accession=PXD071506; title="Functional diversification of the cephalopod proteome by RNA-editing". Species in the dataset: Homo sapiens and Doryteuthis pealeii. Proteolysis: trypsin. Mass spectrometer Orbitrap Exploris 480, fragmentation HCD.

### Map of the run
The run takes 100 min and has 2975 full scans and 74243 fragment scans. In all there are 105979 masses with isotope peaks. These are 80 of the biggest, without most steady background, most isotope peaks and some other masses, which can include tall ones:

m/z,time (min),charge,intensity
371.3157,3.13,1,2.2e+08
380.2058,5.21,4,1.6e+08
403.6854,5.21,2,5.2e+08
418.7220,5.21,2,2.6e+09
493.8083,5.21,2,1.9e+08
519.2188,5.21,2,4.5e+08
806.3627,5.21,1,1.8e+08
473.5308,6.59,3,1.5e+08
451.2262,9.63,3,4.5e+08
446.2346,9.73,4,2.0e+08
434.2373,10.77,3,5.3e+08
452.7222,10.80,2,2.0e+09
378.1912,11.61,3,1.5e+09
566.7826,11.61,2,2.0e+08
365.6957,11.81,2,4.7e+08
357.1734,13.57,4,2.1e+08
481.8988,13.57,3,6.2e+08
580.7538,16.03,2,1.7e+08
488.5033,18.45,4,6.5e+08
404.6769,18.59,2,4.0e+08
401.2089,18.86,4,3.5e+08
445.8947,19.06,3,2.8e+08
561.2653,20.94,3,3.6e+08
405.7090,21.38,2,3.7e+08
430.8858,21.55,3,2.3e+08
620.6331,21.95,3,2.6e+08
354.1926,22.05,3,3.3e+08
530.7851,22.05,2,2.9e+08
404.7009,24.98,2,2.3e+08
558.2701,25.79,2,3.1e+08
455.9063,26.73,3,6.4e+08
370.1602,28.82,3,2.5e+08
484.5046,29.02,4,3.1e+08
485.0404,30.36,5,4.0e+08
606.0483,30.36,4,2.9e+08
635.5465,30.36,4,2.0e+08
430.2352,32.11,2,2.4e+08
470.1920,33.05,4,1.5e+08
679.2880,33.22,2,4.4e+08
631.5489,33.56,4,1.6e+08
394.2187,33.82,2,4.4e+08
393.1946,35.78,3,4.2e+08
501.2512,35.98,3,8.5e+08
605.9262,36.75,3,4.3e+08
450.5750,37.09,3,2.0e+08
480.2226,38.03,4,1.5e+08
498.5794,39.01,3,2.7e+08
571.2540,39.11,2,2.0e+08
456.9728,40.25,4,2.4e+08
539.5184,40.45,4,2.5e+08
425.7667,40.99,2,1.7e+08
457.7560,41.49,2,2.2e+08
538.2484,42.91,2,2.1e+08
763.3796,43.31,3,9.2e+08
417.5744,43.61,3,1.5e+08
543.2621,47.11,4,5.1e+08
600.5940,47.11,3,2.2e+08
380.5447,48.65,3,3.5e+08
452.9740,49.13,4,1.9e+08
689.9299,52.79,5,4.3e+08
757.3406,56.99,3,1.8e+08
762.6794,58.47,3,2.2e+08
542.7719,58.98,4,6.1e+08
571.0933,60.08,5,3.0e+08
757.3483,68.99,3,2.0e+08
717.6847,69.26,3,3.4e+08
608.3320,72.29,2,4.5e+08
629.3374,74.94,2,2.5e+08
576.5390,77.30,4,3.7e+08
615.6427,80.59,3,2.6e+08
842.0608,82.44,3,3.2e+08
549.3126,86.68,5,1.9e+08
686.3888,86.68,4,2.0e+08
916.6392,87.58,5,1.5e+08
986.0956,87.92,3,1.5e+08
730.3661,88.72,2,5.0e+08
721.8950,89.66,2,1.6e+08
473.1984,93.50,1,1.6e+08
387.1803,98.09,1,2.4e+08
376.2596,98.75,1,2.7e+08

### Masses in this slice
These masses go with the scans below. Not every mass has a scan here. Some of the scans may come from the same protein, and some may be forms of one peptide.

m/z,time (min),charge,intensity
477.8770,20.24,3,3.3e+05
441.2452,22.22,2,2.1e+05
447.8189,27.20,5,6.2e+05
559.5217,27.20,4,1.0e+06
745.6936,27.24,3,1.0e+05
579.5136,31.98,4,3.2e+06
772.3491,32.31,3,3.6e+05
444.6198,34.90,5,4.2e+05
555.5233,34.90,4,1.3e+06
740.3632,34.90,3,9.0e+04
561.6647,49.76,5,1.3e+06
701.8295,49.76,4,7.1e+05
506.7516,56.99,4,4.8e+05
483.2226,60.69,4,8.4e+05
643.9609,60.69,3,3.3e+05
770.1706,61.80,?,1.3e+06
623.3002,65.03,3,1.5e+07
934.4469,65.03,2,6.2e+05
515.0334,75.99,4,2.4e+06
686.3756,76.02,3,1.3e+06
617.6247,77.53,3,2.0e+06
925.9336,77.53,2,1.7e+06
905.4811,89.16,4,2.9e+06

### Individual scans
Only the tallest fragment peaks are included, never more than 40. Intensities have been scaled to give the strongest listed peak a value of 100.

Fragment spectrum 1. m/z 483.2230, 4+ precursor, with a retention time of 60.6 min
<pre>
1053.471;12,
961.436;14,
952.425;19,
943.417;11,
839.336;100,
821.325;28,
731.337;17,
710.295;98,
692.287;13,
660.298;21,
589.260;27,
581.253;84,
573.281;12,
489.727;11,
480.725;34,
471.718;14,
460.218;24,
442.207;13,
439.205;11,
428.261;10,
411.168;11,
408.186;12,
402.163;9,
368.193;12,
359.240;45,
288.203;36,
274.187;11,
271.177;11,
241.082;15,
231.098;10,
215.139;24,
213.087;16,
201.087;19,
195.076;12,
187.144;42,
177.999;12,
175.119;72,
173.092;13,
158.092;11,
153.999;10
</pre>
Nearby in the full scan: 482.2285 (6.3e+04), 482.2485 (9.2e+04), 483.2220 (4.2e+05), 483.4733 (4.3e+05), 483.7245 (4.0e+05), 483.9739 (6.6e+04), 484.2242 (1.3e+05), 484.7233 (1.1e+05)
Peak assignments:
| m/z | ion |
|---|---|
| 175.119 | y1+ +R |
| 288.203 | y2+ +L |
| 359.240 | y3+ +A |
| 581.253 | y4+ +C[Cysteinyl] |
| 710.295 | y5+ +E |
| 839.336 | y6+ +E |
| 952.425 | y7+ +L |
| 1053.471 | y8+ +T |
| 439.205 | b8++ |
| 489.727 | b9++ +T |
| 271.177 | y2-NH3+ |
| 692.287 | y5-H2O+ |
| 821.325 | y6-H2O+ |
| 411.168 | y6-H2O++ |
| 460.218 | b4-NH3+ |
| 589.260 | b5-NH3+ |
| 660.298 | b6-NH3+ |
| 731.337 | b7-NH3+ |
| 480.725 | b9-H2O++ |
| 158.092 | a2+ |
| 173.092 | int. EA-CO |
| 187.144 | int. TL-CO |
| 201.087 | int. EA |
| 213.087 | int. ET-H2O |
| 215.139 | int. TL |
| 231.098 | int. ET |
Proposed peptides: {"QGKYEAAETLEEC[Cysteinyl]ALR": "90%"}
Protein: Isoform 4 of Kinesin light chain (P46825-4, Doryteuthis pealeii) (or a close relative)

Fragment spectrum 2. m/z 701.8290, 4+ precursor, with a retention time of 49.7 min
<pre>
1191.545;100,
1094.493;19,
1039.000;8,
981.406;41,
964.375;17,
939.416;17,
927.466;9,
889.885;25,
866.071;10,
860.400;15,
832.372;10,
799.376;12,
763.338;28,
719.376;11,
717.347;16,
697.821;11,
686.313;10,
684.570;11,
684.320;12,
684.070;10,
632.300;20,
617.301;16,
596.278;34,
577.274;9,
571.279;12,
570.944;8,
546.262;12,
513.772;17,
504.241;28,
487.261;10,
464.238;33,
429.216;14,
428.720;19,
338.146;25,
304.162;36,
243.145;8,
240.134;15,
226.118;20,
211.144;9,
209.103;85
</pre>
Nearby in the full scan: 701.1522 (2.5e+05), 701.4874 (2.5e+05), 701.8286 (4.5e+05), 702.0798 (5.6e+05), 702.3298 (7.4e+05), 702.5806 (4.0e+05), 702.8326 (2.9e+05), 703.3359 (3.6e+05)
Peak assignments:
| m/z | ion |
|---|---|
| 304.162 | y2+ +ER |
| 504.241 | y4+ +AE |
| 632.300 | y5+ +Q |
| 763.338 | y6+ +M |
| 981.406 | y7+ +W[Dioxidation] |
| 1094.493 | y8+ +I |
| 1191.545 | y9+ +P |
| 596.278 | y9++ |
| 717.347 | y11++ +NK |
| 832.372 | y13++ +DD |
| 889.885 | y14++ +D |
| 939.416 | y15++ +V |
| 866.071 | y21+++ |
| 684.070 | y22++++ +H |
| 209.103 | b2+ +AH |
| 338.146 | b3+ +E |
| 799.376 | b7+ |
| 927.466 | b8+ +K |
| 464.238 | b8++ |
| 513.772 | b9++ +V |
| 686.313 | b12++ +DDD |
| 570.944 | b15+++ +NKP |
| 964.375 | y7-NH3+ |
| 577.274 | b5-H2O+ |
| 211.144 | int. PI |
| 243.145 | int. NK |
| 429.216 | int. PIW[Dioxidation] |
| 571.279 | b15+++ isotope |
| 684.320 | y22++++ isotope |
| 684.570 | y22++++ 2nd isotope |
Proposed peptides: {"AHEKEFGKVDDDNKPIW[Dioxidation]MQAEER": "90%"}
Protein: Isoform 4 of Kinesin light chain (P46825-4, Doryteuthis pealeii) (or a close relative)

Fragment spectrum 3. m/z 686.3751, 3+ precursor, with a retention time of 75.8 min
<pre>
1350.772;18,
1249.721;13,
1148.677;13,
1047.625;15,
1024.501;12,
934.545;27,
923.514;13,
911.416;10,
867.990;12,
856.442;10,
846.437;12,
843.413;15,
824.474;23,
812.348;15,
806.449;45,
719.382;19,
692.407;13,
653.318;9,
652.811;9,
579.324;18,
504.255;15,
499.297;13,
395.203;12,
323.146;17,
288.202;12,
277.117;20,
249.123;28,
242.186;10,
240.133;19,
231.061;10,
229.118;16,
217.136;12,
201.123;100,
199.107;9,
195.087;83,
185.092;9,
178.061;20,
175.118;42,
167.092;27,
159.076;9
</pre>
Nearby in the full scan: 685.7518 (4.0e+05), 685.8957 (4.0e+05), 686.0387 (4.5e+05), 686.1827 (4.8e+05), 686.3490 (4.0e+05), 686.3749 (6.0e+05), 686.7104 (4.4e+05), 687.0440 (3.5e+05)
Peak assignments:
| m/z | ion |
|---|---|
| 175.118 | y1+ +R |
| 579.324 | y5+ |
| 692.407 | y6+ +L |
| 806.449 | y7+ +N |
| 934.545 | y8+ +K |
| 1047.625 | y9+ +L |
| 1148.677 | y10+ +T |
| 1249.721 | y11+ +T |
| 1350.772 | y12+ +T |
| 824.474 | y15++ +PTV |
| 867.990 | y16++ +S |
| 195.087 | b2+ +GH |
| 323.146 | b3+ +Q |
| 923.514 | y17-NH3++ |
| 167.092 | a2+ |
| 185.092 | int. SP |
| 199.107 | int. PT |
| 201.123 | int. TV |
| 242.186 | int. LK |
Proposed peptides: {"GHQSPTVTTTLKNLGALYR": "99%"}
Protein: Isoform 4 of Kinesin light chain (P46825-4, Doryteuthis pealeii) (or a close relative)

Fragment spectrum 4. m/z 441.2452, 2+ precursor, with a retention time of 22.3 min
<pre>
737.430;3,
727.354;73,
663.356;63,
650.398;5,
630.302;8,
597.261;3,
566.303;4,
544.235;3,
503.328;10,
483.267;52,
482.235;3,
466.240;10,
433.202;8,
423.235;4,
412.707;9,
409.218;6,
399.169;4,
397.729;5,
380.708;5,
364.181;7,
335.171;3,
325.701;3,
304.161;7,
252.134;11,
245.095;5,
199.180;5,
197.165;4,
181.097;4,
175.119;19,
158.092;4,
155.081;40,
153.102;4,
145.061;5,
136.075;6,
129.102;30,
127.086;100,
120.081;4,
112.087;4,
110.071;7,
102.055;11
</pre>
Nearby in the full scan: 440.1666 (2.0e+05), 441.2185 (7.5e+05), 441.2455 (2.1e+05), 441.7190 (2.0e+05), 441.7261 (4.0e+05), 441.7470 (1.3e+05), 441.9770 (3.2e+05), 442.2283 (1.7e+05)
Peak assignments:
| m/z | ion |
|---|---|
| 175.119 | y1+ +R |
| 503.328 | y4+ +SKL |
| 650.398 | y5+ +F |
| 325.701 | y5++ |
| 737.430 | y6+ +S |
| 397.729 | y7++ +G |
| 145.061 | b2+ +SG |
| 158.092 | y1-NH3+ |
| 112.087 | R-NH3 immonium |
| 120.081 | F immonium |
Proposed peptides: {"SGSFSKLR": "90%"}
Protein: Isoform 4 of Kinesin light chain (P46825-4, Doryteuthis pealeii) (or a close relative)

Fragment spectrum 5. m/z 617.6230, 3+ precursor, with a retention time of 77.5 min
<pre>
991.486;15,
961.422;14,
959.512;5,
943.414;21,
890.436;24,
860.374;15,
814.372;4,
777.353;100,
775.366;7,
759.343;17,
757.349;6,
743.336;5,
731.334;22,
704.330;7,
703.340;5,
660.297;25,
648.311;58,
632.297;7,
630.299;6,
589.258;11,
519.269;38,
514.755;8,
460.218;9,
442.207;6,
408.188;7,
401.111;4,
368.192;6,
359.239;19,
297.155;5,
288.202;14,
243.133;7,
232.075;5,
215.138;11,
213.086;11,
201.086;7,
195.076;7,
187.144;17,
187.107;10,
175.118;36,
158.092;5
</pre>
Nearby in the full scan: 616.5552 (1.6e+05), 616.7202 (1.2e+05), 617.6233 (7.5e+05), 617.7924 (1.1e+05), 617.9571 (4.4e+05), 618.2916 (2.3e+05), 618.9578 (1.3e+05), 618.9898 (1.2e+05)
Relative to scan 1, the neutral mass is about 79.02 Da lighter. Shared peaks include scan 1's y1+, y2+ and y3+.
Peak assignments:
| m/z | ion |
|---|---|
| 175.118 | y1+ +R |
| 288.202 | y2+ +L |
| 359.239 | y3+ +A |
| 519.269 | y4+ +C[Carbamidomethyl] |
| 648.311 | y5+ +E |
| 777.353 | y6+ +E |
| 890.436 | y7+ +L |
| 991.486 | y8+ +T |
| 297.155 | b3+ +[Gln->pyro-Glu]-QGK |
| 460.218 | b4+ +Y |
| 589.258 | b5+ +E |
| 660.297 | b6+ +A |
| 731.334 | b7+ +A |
| 860.374 | b8+ +E |
| 961.422 | b9+ +T |
| 158.092 | y1-NH3+ |
| 630.299 | y5-H2O+ |
| 759.343 | y6-H2O+ |
| 442.207 | b4-H2O+ |
| 943.414 | b9-H2O+ |
| 632.297 | a6+ |
| 703.340 | a7+ |
| 187.144 | int. TL-CO |
| 201.086 | int. EA |
| 215.138 | int. TL |
| 232.075 | int. C[Carbamidomethyl]A |
| 243.133 | int. LE |
Proposed peptides: {"[Gln->pyro-Glu]-QGKYEAAETLEEC[Carbamidomethyl]ALR": "99%"}
Protein: Isoform 4 of Kinesin light chain (P46825-4, Doryteuthis pealeii) (or a close relative)

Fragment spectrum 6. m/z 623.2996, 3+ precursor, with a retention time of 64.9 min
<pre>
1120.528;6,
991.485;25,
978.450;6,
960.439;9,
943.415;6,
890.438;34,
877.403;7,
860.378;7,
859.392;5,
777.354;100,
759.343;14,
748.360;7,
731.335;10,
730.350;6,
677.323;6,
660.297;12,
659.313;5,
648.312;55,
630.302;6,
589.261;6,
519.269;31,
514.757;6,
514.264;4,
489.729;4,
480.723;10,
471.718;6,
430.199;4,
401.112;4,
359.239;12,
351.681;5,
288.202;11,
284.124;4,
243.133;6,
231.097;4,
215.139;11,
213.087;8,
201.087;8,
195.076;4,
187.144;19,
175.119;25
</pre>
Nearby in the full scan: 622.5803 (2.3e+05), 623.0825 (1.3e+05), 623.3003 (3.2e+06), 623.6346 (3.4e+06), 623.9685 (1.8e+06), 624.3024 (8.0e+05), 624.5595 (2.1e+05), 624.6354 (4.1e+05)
Relative to scan 5, this peptide measures about 17.03 Da heavier. Shared peaks include scan 5's y1+, y2+, y3+, y4+, y5+, y6+, y7+ and y8+. Moved by the same mass: scan 5's b6+ to 677.323, b7+ to 748.360, b8+ to 877.403, b9+ to 978.450.
Peak assignments:
| m/z | ion |
|---|---|
| 175.119 | y1+ +R |
| 288.202 | y2+ +L |
| 359.239 | y3+ +A |
| 519.269 | y4+ +C[Carbamidomethyl] |
| 648.312 | y5+ +E |
| 777.354 | y6+ +E |
| 890.438 | y7+ +L |
| 991.485 | y8+ +T |
| 1120.528 | y9+ +E |
| 677.323 | b6+ |
| 748.360 | b7+ +A |
| 877.403 | b8+ +E |
| 978.450 | b9+ +T |
| 489.729 | b9++ |
| 630.302 | y5-H2O+ |
| 759.343 | y6-H2O+ |
| 589.261 | b5-NH3+ |
| 659.313 | b6-H2O+ |
| 660.297 | b6-NH3+ |
| 730.350 | b7-H2O+ |
| 731.335 | b7-NH3+ |
| 859.392 | b8-H2O+ |
| 860.378 | b8-NH3+ |
| 430.199 | b8-H2O++ |
| 960.439 | b9-H2O+ |
| 480.723 | b9-H2O++ |
| 187.144 | int. TL-CO |
| 201.087 | int. EA |
| 213.087 | int. ET-H2O |
| 215.139 | int. TL |
| 231.097 | int. ET |
| 243.133 | int. LE |
Proposed peptides: {"QGKYEAAETLEEC[Carbamidomethyl]ALR": "99%"}
Protein: Isoform 4 of Kinesin light chain (P46825-4, Doryteuthis pealeii) (or a close relative)

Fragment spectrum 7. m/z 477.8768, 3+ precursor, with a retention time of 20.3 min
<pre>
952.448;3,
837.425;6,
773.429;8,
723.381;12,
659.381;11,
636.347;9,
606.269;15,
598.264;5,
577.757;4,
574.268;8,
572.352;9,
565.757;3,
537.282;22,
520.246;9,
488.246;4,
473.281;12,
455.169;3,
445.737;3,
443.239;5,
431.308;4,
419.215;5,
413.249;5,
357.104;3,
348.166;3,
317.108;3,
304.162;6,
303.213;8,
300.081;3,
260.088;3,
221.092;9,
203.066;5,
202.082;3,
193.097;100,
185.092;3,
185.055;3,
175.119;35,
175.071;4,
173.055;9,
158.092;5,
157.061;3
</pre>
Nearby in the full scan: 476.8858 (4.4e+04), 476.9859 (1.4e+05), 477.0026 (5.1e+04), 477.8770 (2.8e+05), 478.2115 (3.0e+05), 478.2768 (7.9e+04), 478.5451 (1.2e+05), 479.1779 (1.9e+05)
Peak assignments:
| m/z | ion |
|---|---|
| 175.119 | y1+ +R |
| 303.213 | y2+ +K |
| 537.282 | y4+ +SM[Oxidation] |
| 636.347 | y5+ +V |
| 723.381 | y6+ +S |
| 837.425 | y7+ +N |
| 419.215 | y7++ |
| 952.448 | y8+ +D |
| 520.246 | y9++ +S |
| 577.757 | y10++ +D |
| 606.269 | y11++ +G |
| 221.092 | b2+ +GY |
| 158.092 | y1-NH3+ |
| 473.281 | y4-CH4SO+ |
| 572.352 | y5-CH4SO+ |
| 659.381 | y6-CH4SO+ |
| 773.429 | y7-CH4SO+ |
| 488.246 | y9-CH4SO++ |
| 574.268 | y11-CH4SO++ |
| 193.097 | a2+ |
| 173.055 | int. GD |
| 175.071 | int. DS-CO |
| 185.055 | int. DS-H2O |
| 202.082 | int. NS |
| 203.066 | int. DS |
| 260.088 | int. GDS |
| 317.108 | int. SDN |
Proposed peptides: {"GYGDSDNSVSM[Oxidation]KR": "99%"}
Protein: Isoform 4 of Kinesin light chain (P46825-4, Doryteuthis pealeii)

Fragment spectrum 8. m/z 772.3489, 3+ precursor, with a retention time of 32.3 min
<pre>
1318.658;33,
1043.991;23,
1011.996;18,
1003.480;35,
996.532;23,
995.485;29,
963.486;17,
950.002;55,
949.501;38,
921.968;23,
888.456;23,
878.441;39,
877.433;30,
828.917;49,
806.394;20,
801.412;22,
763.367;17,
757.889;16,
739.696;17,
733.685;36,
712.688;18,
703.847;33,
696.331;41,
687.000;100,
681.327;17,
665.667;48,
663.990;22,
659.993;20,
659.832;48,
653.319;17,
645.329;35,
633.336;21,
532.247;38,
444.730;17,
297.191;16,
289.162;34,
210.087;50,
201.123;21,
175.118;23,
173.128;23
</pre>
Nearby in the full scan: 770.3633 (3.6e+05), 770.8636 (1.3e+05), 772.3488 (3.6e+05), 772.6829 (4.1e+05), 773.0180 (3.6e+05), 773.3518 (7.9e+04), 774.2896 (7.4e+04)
Peak assignments:
| m/z | ion |
|---|---|
| 175.118 | y1+ +R |
| 289.162 | y2+ +N |
| 532.247 | y4+ +NE |
| 645.329 | y5+ +L |
| 888.456 | y7+ +DK |
| 444.730 | y7++ |
| 1003.480 | y8+ +D |
| 653.319 | y11++ +SSK |
| 703.847 | y12++ +T |
| 828.917 | y14++ +LH |
| 921.968 | y16++ +SV |
| 995.485 | y17++ +M[Oxidation] |
| 663.990 | y17+++ |
| 763.367 | y13-H2O++ |
| 963.486 | y17-CH4SO++ |
| 739.696 | precursor-H3PO4+++ |
Proposed peptides: {"AS[Phospho]SM[Oxidation]SVLHTSSKDDKLNENR": "55%", "ASS[Phospho]M[Oxidation]SVLHTSSKDDKLNENR": "45%"}
Localization is not certain.
Protein: Isoform 4 of Kinesin light chain (P46825-4, Doryteuthis pealeii)

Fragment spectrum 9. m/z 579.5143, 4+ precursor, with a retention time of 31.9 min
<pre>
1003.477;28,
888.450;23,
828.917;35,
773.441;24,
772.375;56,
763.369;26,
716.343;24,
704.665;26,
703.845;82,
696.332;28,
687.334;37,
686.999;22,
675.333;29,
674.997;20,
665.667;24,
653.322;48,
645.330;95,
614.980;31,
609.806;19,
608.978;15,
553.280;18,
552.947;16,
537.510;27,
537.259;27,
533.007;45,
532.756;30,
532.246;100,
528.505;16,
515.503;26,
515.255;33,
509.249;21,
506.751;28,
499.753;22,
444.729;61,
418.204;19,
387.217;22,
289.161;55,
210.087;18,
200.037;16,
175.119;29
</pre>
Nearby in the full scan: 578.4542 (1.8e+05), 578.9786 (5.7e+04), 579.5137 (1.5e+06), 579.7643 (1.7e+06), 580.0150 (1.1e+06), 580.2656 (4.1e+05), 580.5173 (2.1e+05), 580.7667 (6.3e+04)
Peak assignments:
| m/z | ion |
|---|---|
| 175.119 | y1+ +R |
| 289.161 | y2+ +N |
| 418.204 | y3+ +E |
| 532.246 | y4+ +N |
| 645.330 | y5+ +L |
| 387.217 | y6++ +K |
| 888.450 | y7+ +D |
| 444.729 | y7++ |
| 1003.477 | y8+ +D |
| 609.806 | y10++ +SK |
| 653.322 | y11++ +S |
| 703.845 | y12++ +T |
| 772.375 | y13++ +H |
| 515.255 | y13+++ |
| 828.917 | y14++ +L |
| 552.947 | y14+++ |
| 614.980 | y16+++ +SV |
| 763.369 | y13-H2O++ |
| 553.280 | y14+++ isotope |
Proposed peptides: {"AS[Phospho]SM[Oxidation]SVLHTSSKDDKLNENR": "40%", "ASS[Phospho]M[Oxidation]SVLHTSSKDDKLNENR": "40%", "ASSM[Oxidation]S[Phospho]VLHTSSKDDKLNENR": "20%"}
Localization is not certain.
Protein: Isoform 4 of Kinesin light chain (P46825-4, Doryteuthis pealeii)

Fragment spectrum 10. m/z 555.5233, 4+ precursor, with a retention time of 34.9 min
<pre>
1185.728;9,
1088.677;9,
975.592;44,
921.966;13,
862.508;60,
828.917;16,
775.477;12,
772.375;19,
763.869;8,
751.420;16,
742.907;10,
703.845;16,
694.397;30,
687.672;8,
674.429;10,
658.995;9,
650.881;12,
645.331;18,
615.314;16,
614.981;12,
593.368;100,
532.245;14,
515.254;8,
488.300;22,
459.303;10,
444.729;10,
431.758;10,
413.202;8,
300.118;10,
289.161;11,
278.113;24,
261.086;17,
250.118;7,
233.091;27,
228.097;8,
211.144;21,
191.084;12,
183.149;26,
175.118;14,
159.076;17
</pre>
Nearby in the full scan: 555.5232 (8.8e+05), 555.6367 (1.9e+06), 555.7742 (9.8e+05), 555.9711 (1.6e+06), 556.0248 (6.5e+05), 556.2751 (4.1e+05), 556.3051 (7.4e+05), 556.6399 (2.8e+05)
Peak assignments:
| m/z | ion |
|---|---|
| 175.118 | y1+ +R |
| 289.161 | y2+ +N |
| 532.245 | y4+ +NE |
| 645.331 | y5+ +L |
| 444.729 | y7++ +DK |
| 703.845 | y12++ |
| 772.375 | y13++ +H |
| 515.254 | y13+++ |
| 828.917 | y14++ +L |
| 921.966 | y16++ +SV |
| 614.981 | y16+++ |
| 687.672 | y18+++ +SM |
| 159.076 | b2+ +AS |
| 228.097 | b3-H2O+ |
| 615.314 | y16+++ isotope |
Proposed peptides: {"ASSMSVLHTSSKDDKLNENR": "99%"}
Protein: Isoform 4 of Kinesin light chain (P46825-4, Doryteuthis pealeii)

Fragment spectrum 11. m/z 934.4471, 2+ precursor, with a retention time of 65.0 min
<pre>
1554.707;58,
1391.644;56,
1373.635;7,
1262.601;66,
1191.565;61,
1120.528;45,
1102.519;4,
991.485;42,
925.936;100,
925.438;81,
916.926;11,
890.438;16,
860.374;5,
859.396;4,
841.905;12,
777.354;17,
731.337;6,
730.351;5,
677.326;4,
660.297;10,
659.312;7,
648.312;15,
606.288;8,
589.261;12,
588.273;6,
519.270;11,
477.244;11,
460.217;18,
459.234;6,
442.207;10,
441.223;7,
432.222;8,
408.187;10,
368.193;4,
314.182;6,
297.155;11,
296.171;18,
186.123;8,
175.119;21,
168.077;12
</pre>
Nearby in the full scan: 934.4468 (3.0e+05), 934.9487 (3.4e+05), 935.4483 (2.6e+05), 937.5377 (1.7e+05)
Same neutral mass as scan 6, in a different charge state and at about the same time. Recurring here: that scan's b6+, y1+, y4+, y5+, y6+, y7+, y8+ and y9+.
Peak assignments:
| m/z | ion |
|---|---|
| 175.119 | y1+ +R |
| 519.270 | y4+ +C[Carbamidomethyl]AL |
| 648.312 | y5+ +E |
| 777.354 | y6+ +E |
| 890.438 | y7+ +L |
| 991.485 | y8+ +T |
| 1120.528 | y9+ +E |
| 1191.565 | y10+ +A |
| 1262.601 | y11+ +A |
| 1391.644 | y12+ +E |
| 1554.707 | y13+ +Y |
| 841.905 | y14++ +K |
| 314.182 | b3+ +QGK |
| 477.244 | b4+ +Y |
| 606.288 | b5+ +E |
| 677.326 | b6+ +A |
| 1102.519 | y9-H2O+ |
| 1373.635 | y12-H2O+ |
| 168.077 | b2-H2O+ |
| 296.171 | b3-H2O+ |
| 297.155 | b3-NH3+ |
| 459.234 | b4-H2O+ |
| 460.217 | b4-NH3+ |
| 588.273 | b5-H2O+ |
| 589.261 | b5-NH3+ |
| 659.312 | b6-H2O+ |
| 660.297 | b6-NH3+ |
| 730.351 | b7-H2O+ |
| 731.337 | b7-NH3+ |
| 859.396 | b8-H2O+ |
| 860.374 | b8-NH3+ |
| 925.438 | precursor-H2O++ |
| 925.936 | precursor-NH3++ |
| 186.123 | int. GK |
Proposed peptides: {"QGKYEAAETLEEC[Carbamidomethyl]ALR": "99%"}
Protein: Isoform 4 of Kinesin light chain (P46825-4, Doryteuthis pealeii) (or a close relative)

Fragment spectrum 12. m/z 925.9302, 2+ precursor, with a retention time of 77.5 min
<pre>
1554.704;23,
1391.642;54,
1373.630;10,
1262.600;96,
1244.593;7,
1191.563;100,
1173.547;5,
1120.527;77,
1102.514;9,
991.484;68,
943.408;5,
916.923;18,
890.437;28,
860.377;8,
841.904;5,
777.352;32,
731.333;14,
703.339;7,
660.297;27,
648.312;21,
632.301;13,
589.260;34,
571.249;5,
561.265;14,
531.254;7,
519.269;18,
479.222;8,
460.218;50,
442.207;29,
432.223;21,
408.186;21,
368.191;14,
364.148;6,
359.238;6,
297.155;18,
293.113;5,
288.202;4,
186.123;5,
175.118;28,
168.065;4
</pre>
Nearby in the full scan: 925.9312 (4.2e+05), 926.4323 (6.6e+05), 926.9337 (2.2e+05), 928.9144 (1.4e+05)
The same neutral mass as scan 5, in a different charge state and at about the same time. The peaks in common include that scan's y1+, y2+, y3+, y4+, y5+, y6+, y7+ and y8+.
Peak assignments:
| m/z | ion |
|---|---|
| 175.118 | y1+ +R |
| 288.202 | y2+ +L |
| 359.238 | y3+ +A |
| 519.269 | y4+ +C[Carbamidomethyl] |
| 648.312 | y5+ +E |
| 777.352 | y6+ +E |
| 890.437 | y7+ +L |
| 991.484 | y8+ +T |
| 1120.527 | y9+ +E |
| 1191.563 | y10+ +A |
| 1262.600 | y11+ +A |
| 1391.642 | y12+ +E |
| 1554.704 | y13+ +Y |
| 841.904 | y14++ +K |
| 297.155 | b3+ +[Gln->pyro-Glu]-QGK |
| 460.218 | b4+ +Y |
| 589.260 | b5+ +E |
| 660.297 | b6+ +A |
| 731.333 | b7+ +A |
| 860.377 | b8+ +E |
| 1102.514 | y9-H2O+ |
| 1173.547 | y10-H2O+ |
| 1244.593 | y11-H2O+ |
| 1373.630 | y12-H2O+ |
| 442.207 | b4-H2O+ |
| 571.249 | b5-H2O+ |
| 943.408 | b9-H2O+ |
| 432.223 | a4+ |
| 561.265 | a5+ |
| 632.301 | a6+ |
| 703.339 | a7+ |
| 916.923 | precursor-H2O++ |
| 186.123 | int. GK |
| 293.113 | int. YE |
| 364.148 | int. YEA |
Proposed peptides: {"[Gln->pyro-Glu]-QGKYEAAETLEEC[Carbamidomethyl]ALR": "99%"}
Protein: Isoform 4 of Kinesin light chain (P46825-4, Doryteuthis pealeii) (or a close relative)

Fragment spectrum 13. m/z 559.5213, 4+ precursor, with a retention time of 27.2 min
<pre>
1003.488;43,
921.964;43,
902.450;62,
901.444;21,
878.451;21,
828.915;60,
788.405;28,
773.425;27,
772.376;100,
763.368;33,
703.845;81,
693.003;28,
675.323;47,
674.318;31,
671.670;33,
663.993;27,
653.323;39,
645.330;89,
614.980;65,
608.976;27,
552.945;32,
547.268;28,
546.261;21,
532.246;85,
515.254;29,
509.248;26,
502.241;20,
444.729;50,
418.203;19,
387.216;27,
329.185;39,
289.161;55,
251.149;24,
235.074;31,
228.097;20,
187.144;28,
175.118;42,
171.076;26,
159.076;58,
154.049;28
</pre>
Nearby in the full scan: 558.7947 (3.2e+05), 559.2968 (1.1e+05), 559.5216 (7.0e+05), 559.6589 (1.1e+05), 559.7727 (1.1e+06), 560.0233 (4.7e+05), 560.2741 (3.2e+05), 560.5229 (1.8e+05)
Against scan 10, this peptide measures about 15.99 Da heavier. Shared peaks include that scan's y5+, y7++, y12++, y13++, y13+++, y14++, y16++ and y16+++. Shifted by that mass, divided by the ion's charge: that scan's y18+++ to 693.003.
Peak assignments:
| m/z | ion |
|---|---|
| 175.118 | y1+ +R |
| 289.161 | y2+ +N |
| 418.203 | y3+ +E |
| 532.246 | y4+ +N |
| 645.330 | y5+ +L |
| 773.425 | y6+ +K |
| 387.216 | y6++ |
| 444.729 | y7++ +D |
| 502.241 | y8++ +D |
| 653.323 | y11++ +SSK |
| 703.845 | y12++ +T |
| 772.376 | y13++ +H |
| 515.254 | y13+++ |
| 828.915 | y14++ +L |
| 552.945 | y14+++ |
| 878.451 | y15++ +V |
| 921.964 | y16++ +S |
| 614.980 | y16+++ |
| 663.993 | y17+++ +M[Oxidation] |
| 693.003 | y18+++ +S |
| 159.076 | b2+ +AS |
| 674.318 | b13++ |
| 763.368 | y13-H2O++ |
| 228.097 | b3-H2O+ |
| 235.074 | int. SM[Oxidation] |
| 251.149 | int. LH |
Proposed peptides: {"ASSM[Oxidation]SVLHTSSKDDKLNENR": "99%"}
Protein: Isoform 4 of Kinesin light chain (P46825-4, Doryteuthis pealeii)

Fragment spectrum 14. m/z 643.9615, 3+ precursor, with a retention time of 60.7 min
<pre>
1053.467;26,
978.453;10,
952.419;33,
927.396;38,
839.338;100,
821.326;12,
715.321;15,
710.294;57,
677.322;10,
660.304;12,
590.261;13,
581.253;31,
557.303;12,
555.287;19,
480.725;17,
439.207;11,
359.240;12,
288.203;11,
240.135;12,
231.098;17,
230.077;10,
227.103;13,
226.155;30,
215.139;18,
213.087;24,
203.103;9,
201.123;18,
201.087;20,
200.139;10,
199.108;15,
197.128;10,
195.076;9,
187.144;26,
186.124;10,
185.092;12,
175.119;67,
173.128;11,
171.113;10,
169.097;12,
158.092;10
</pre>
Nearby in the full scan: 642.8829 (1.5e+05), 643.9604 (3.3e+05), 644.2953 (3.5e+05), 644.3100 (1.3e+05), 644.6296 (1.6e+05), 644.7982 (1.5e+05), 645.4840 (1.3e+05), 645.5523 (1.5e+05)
The same neutral mass as scan 1, at another charge and at about the same time. Recurring here: scan 1's y1+, y2+, y3+, y4+, y5+, y6+, y7+ and y8+.
Peak assignments:
| m/z | ion |
|---|---|
| 175.119 | y1+ +R |
| 288.203 | y2+ +L |
| 359.240 | y3+ +A |
| 581.253 | y4+ +C[Cysteinyl] |
| 710.294 | y5+ +E |
| 839.338 | y6+ +E |
| 952.419 | y7+ +L |
| 1053.467 | y8+ +T |
| 677.322 | b6+ |
| 439.207 | b8++ +AE |
| 978.453 | b9+ +T |
| 821.326 | y6-H2O+ |
| 660.304 | b6-NH3+ |
| 480.725 | b9-H2O++ |
| 158.092 | a2+ |
| 186.124 | int. GK |
| 187.144 | int. TL-CO |
| 197.128 | int. TL-H2O |
| 201.087 | int. EA |
| 203.103 | int. ET-CO |
| 213.087 | int. ET-H2O |
| 215.139 | int. TL |
| 231.098 | int. ET |
Proposed peptides: {"QGKYEAAETLEEC[Cysteinyl]ALR": "90%"}
Protein: Isoform 4 of Kinesin light chain (P46825-4, Doryteuthis pealeii) (or a close relative)

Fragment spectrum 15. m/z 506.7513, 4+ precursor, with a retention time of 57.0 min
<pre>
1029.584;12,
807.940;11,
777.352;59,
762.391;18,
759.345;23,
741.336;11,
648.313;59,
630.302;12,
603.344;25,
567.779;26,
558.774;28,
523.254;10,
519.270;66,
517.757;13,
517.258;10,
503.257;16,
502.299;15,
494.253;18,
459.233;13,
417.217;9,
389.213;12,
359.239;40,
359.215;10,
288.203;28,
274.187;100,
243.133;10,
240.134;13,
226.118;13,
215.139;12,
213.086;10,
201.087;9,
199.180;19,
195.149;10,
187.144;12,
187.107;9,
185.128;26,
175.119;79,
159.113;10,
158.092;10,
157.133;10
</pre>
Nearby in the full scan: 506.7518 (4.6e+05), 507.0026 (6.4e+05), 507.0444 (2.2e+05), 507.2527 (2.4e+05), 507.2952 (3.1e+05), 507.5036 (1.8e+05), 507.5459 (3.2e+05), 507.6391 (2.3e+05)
Against scan 11, the neutral mass is about 156.10 Da heavier. The peaks in common include that scan's y1+, y4+, y5+ and y6+. Moved by the same mass: scan 11's b5+ to 762.391 (b6+ here).
Peak assignments:
| m/z | ion |
|---|---|
| 175.119 | y1+ +R |
| 288.203 | y2+ +L |
| 359.239 | y3+ +A |
| 519.270 | y4+ +C[Carbamidomethyl] |
| 648.313 | y5+ +E |
| 777.352 | y6+ +E |
| 762.391 | b6+ |
| 417.217 | b7++ +A |
| 517.258 | b9++ +AE |
| 567.779 | b10++ +T |
| 158.092 | y1-NH3+ |
| 630.302 | y5-H2O+ |
| 759.345 | y6-H2O+ |
| 558.774 | b10-H2O++ |
| 157.133 | int. AL-CO |
| 185.128 | int. AL |
| 187.144 | int. TL-CO |
| 201.087 | int. EA |
| 215.139 | int. TL |
| 243.133 | int. LE |
| 517.757 | b9++ isotope |
Proposed peptides: {"RQGKYEAAETLEEC[Carbamidomethyl]ALR": "99%"}
Protein: Isoform 4 of Kinesin light chain (P46825-4, Doryteuthis pealeii) (or a close relative)

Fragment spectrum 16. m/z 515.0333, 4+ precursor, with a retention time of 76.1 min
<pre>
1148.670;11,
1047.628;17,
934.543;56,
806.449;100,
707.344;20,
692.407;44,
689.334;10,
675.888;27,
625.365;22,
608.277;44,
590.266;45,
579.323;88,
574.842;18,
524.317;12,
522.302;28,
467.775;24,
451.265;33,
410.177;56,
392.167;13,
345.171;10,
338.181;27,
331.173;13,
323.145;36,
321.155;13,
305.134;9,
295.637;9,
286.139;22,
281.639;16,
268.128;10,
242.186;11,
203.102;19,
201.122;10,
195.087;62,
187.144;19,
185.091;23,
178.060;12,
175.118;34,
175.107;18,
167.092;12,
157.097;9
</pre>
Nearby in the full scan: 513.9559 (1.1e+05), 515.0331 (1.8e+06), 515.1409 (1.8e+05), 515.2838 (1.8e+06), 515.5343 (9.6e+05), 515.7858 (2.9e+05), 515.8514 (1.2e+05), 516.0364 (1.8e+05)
Same neutral mass as scan 3, in a different charge state and at about the same time. Shared peaks include scan 3's b3+, y1+, y5+, y6+, y7+, y8+, y9+ and y10+.
Peak assignments:
| m/z | ion |
|---|---|
| 175.118 | y1+ +R |
| 338.181 | y2+ +Y |
| 451.265 | y3+ +L |
| 522.302 | y4+ +A |
| 579.323 | y5+ +G |
| 692.407 | y6+ +L |
| 806.449 | y7+ +N |
| 934.543 | y8+ +K |
| 467.775 | y8++ |
| 1047.628 | y9+ +L |
| 524.317 | y9++ |
| 1148.670 | y10+ +T |
| 574.842 | y10++ |
| 625.365 | y11++ +T |
| 675.888 | y12++ +T |
| 195.087 | b2+ +GH |
| 323.145 | b3+ +Q |
| 410.177 | b4+ +S |
| 608.277 | b6+ +PT |
| 707.344 | b7+ +V |
| 321.155 | y2-NH3+ |
| 305.134 | b3-H2O+ |
| 392.167 | b4-H2O+ |
| 590.266 | b6-H2O+ |
| 295.637 | b6-H2O++ |
| 689.334 | b7-H2O+ |
| 345.171 | b7-H2O++ |
| 167.092 | a2+ |
| 157.097 | int. SP-CO |
| 175.107 | int. TT-CO |
| 185.091 | int. SP |
| 201.122 | int. TV |
| 203.102 | int. TT |
| 242.186 | int. LK |
| 268.128 | int. SPT-H2O |
| 286.139 | int. SPT |
Proposed peptides: {"GHQSPTVTTTLKNLGALYR": "99%"}
Protein: Isoform 4 of Kinesin light chain (P46825-4, Doryteuthis pealeii) (or a close relative)

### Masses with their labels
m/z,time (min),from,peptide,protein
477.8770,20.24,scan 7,GYGDSDNSVSM[Oxidation]KR,Isoform 4 of Kinesin light chain (P46825-4)
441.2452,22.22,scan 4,SGSFSKLR,Isoform 4 of Kinesin light chain (P46825-4) (or a close relative)
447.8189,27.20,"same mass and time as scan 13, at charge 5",ASSM[Oxidation]SVLHTSSKDDKLNENR,Isoform 4 of Kinesin light chain (P46825-4)
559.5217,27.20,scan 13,ASSM[Oxidation]SVLHTSSKDDKLNENR,Isoform 4 of Kinesin light chain (P46825-4)
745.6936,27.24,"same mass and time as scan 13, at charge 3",ASSM[Oxidation]SVLHTSSKDDKLNENR,Isoform 4 of Kinesin light chain (P46825-4)
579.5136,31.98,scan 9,AS[Phospho]SM[Oxidation]SVLHTSSKDDKLNENR (site uncertain),Isoform 4 of Kinesin light chain (P46825-4)
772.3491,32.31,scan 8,AS[Phospho]SM[Oxidation]SVLHTSSKDDKLNENR (site uncertain),Isoform 4 of Kinesin light chain (P46825-4)
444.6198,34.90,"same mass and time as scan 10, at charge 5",ASSMSVLHTSSKDDKLNENR,Isoform 4 of Kinesin light chain (P46825-4)
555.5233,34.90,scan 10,ASSMSVLHTSSKDDKLNENR,Isoform 4 of Kinesin light chain (P46825-4)
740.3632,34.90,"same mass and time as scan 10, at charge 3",ASSMSVLHTSSKDDKLNENR,Isoform 4 of Kinesin light chain (P46825-4)
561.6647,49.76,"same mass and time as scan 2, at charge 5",AHEKEFGKVDDDNKPIW[Dioxidation]MQAEER,Isoform 4 of Kinesin light chain (P46825-4) (or a close relative)
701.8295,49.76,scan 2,AHEKEFGKVDDDNKPIW[Dioxidation]MQAEER,Isoform 4 of Kinesin light chain (P46825-4) (or a close relative)
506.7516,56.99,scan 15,RQGKYEAAETLEEC[Carbamidomethyl]ALR,Isoform 4 of Kinesin light chain (P46825-4) (or a close relative)
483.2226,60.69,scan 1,QGKYEAAETLEEC[Cysteinyl]ALR,Isoform 4 of Kinesin light chain (P46825-4) (or a close relative)
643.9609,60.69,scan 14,QGKYEAAETLEEC[Cysteinyl]ALR,Isoform 4 of Kinesin light chain (P46825-4) (or a close relative)
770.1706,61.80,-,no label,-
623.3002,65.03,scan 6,QGKYEAAETLEEC[Carbamidomethyl]ALR,Isoform 4 of Kinesin light chain (P46825-4) (or a close relative)
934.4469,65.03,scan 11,QGKYEAAETLEEC[Carbamidomethyl]ALR,Isoform 4 of Kinesin light chain (P46825-4) (or a close relative)
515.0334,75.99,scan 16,GHQSPTVTTTLKNLGALYR,Isoform 4 of Kinesin light chain (P46825-4) (or a close relative)
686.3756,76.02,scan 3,GHQSPTVTTTLKNLGALYR,Isoform 4 of Kinesin light chain (P46825-4) (or a close relative)
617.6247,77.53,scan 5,[Gln->pyro-Glu]-QGKYEAAETLEEC[Carbamidomethyl]ALR,Isoform 4 of Kinesin light chain (P46825-4) (or a close relative)
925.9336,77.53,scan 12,[Gln->pyro-Glu]-QGKYEAAETLEEC[Carbamidomethyl]ALR,Isoform 4 of Kinesin light chain (P46825-4) (or a close relative)
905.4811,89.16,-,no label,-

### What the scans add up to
- Scans 1, 2, 3, 4, 5, 6, 7, 8, 9, 10, 11, 12, 13, 14, 15 and 16: 7 peptides of Isoform 4 of Kinesin light chain (P46825-4, Doryteuthis pealeii). These scans cover residues 418-440, 477-512, 577-584 and 602-634 of its 659 residues. 5 of the peptides could also come from a close relative.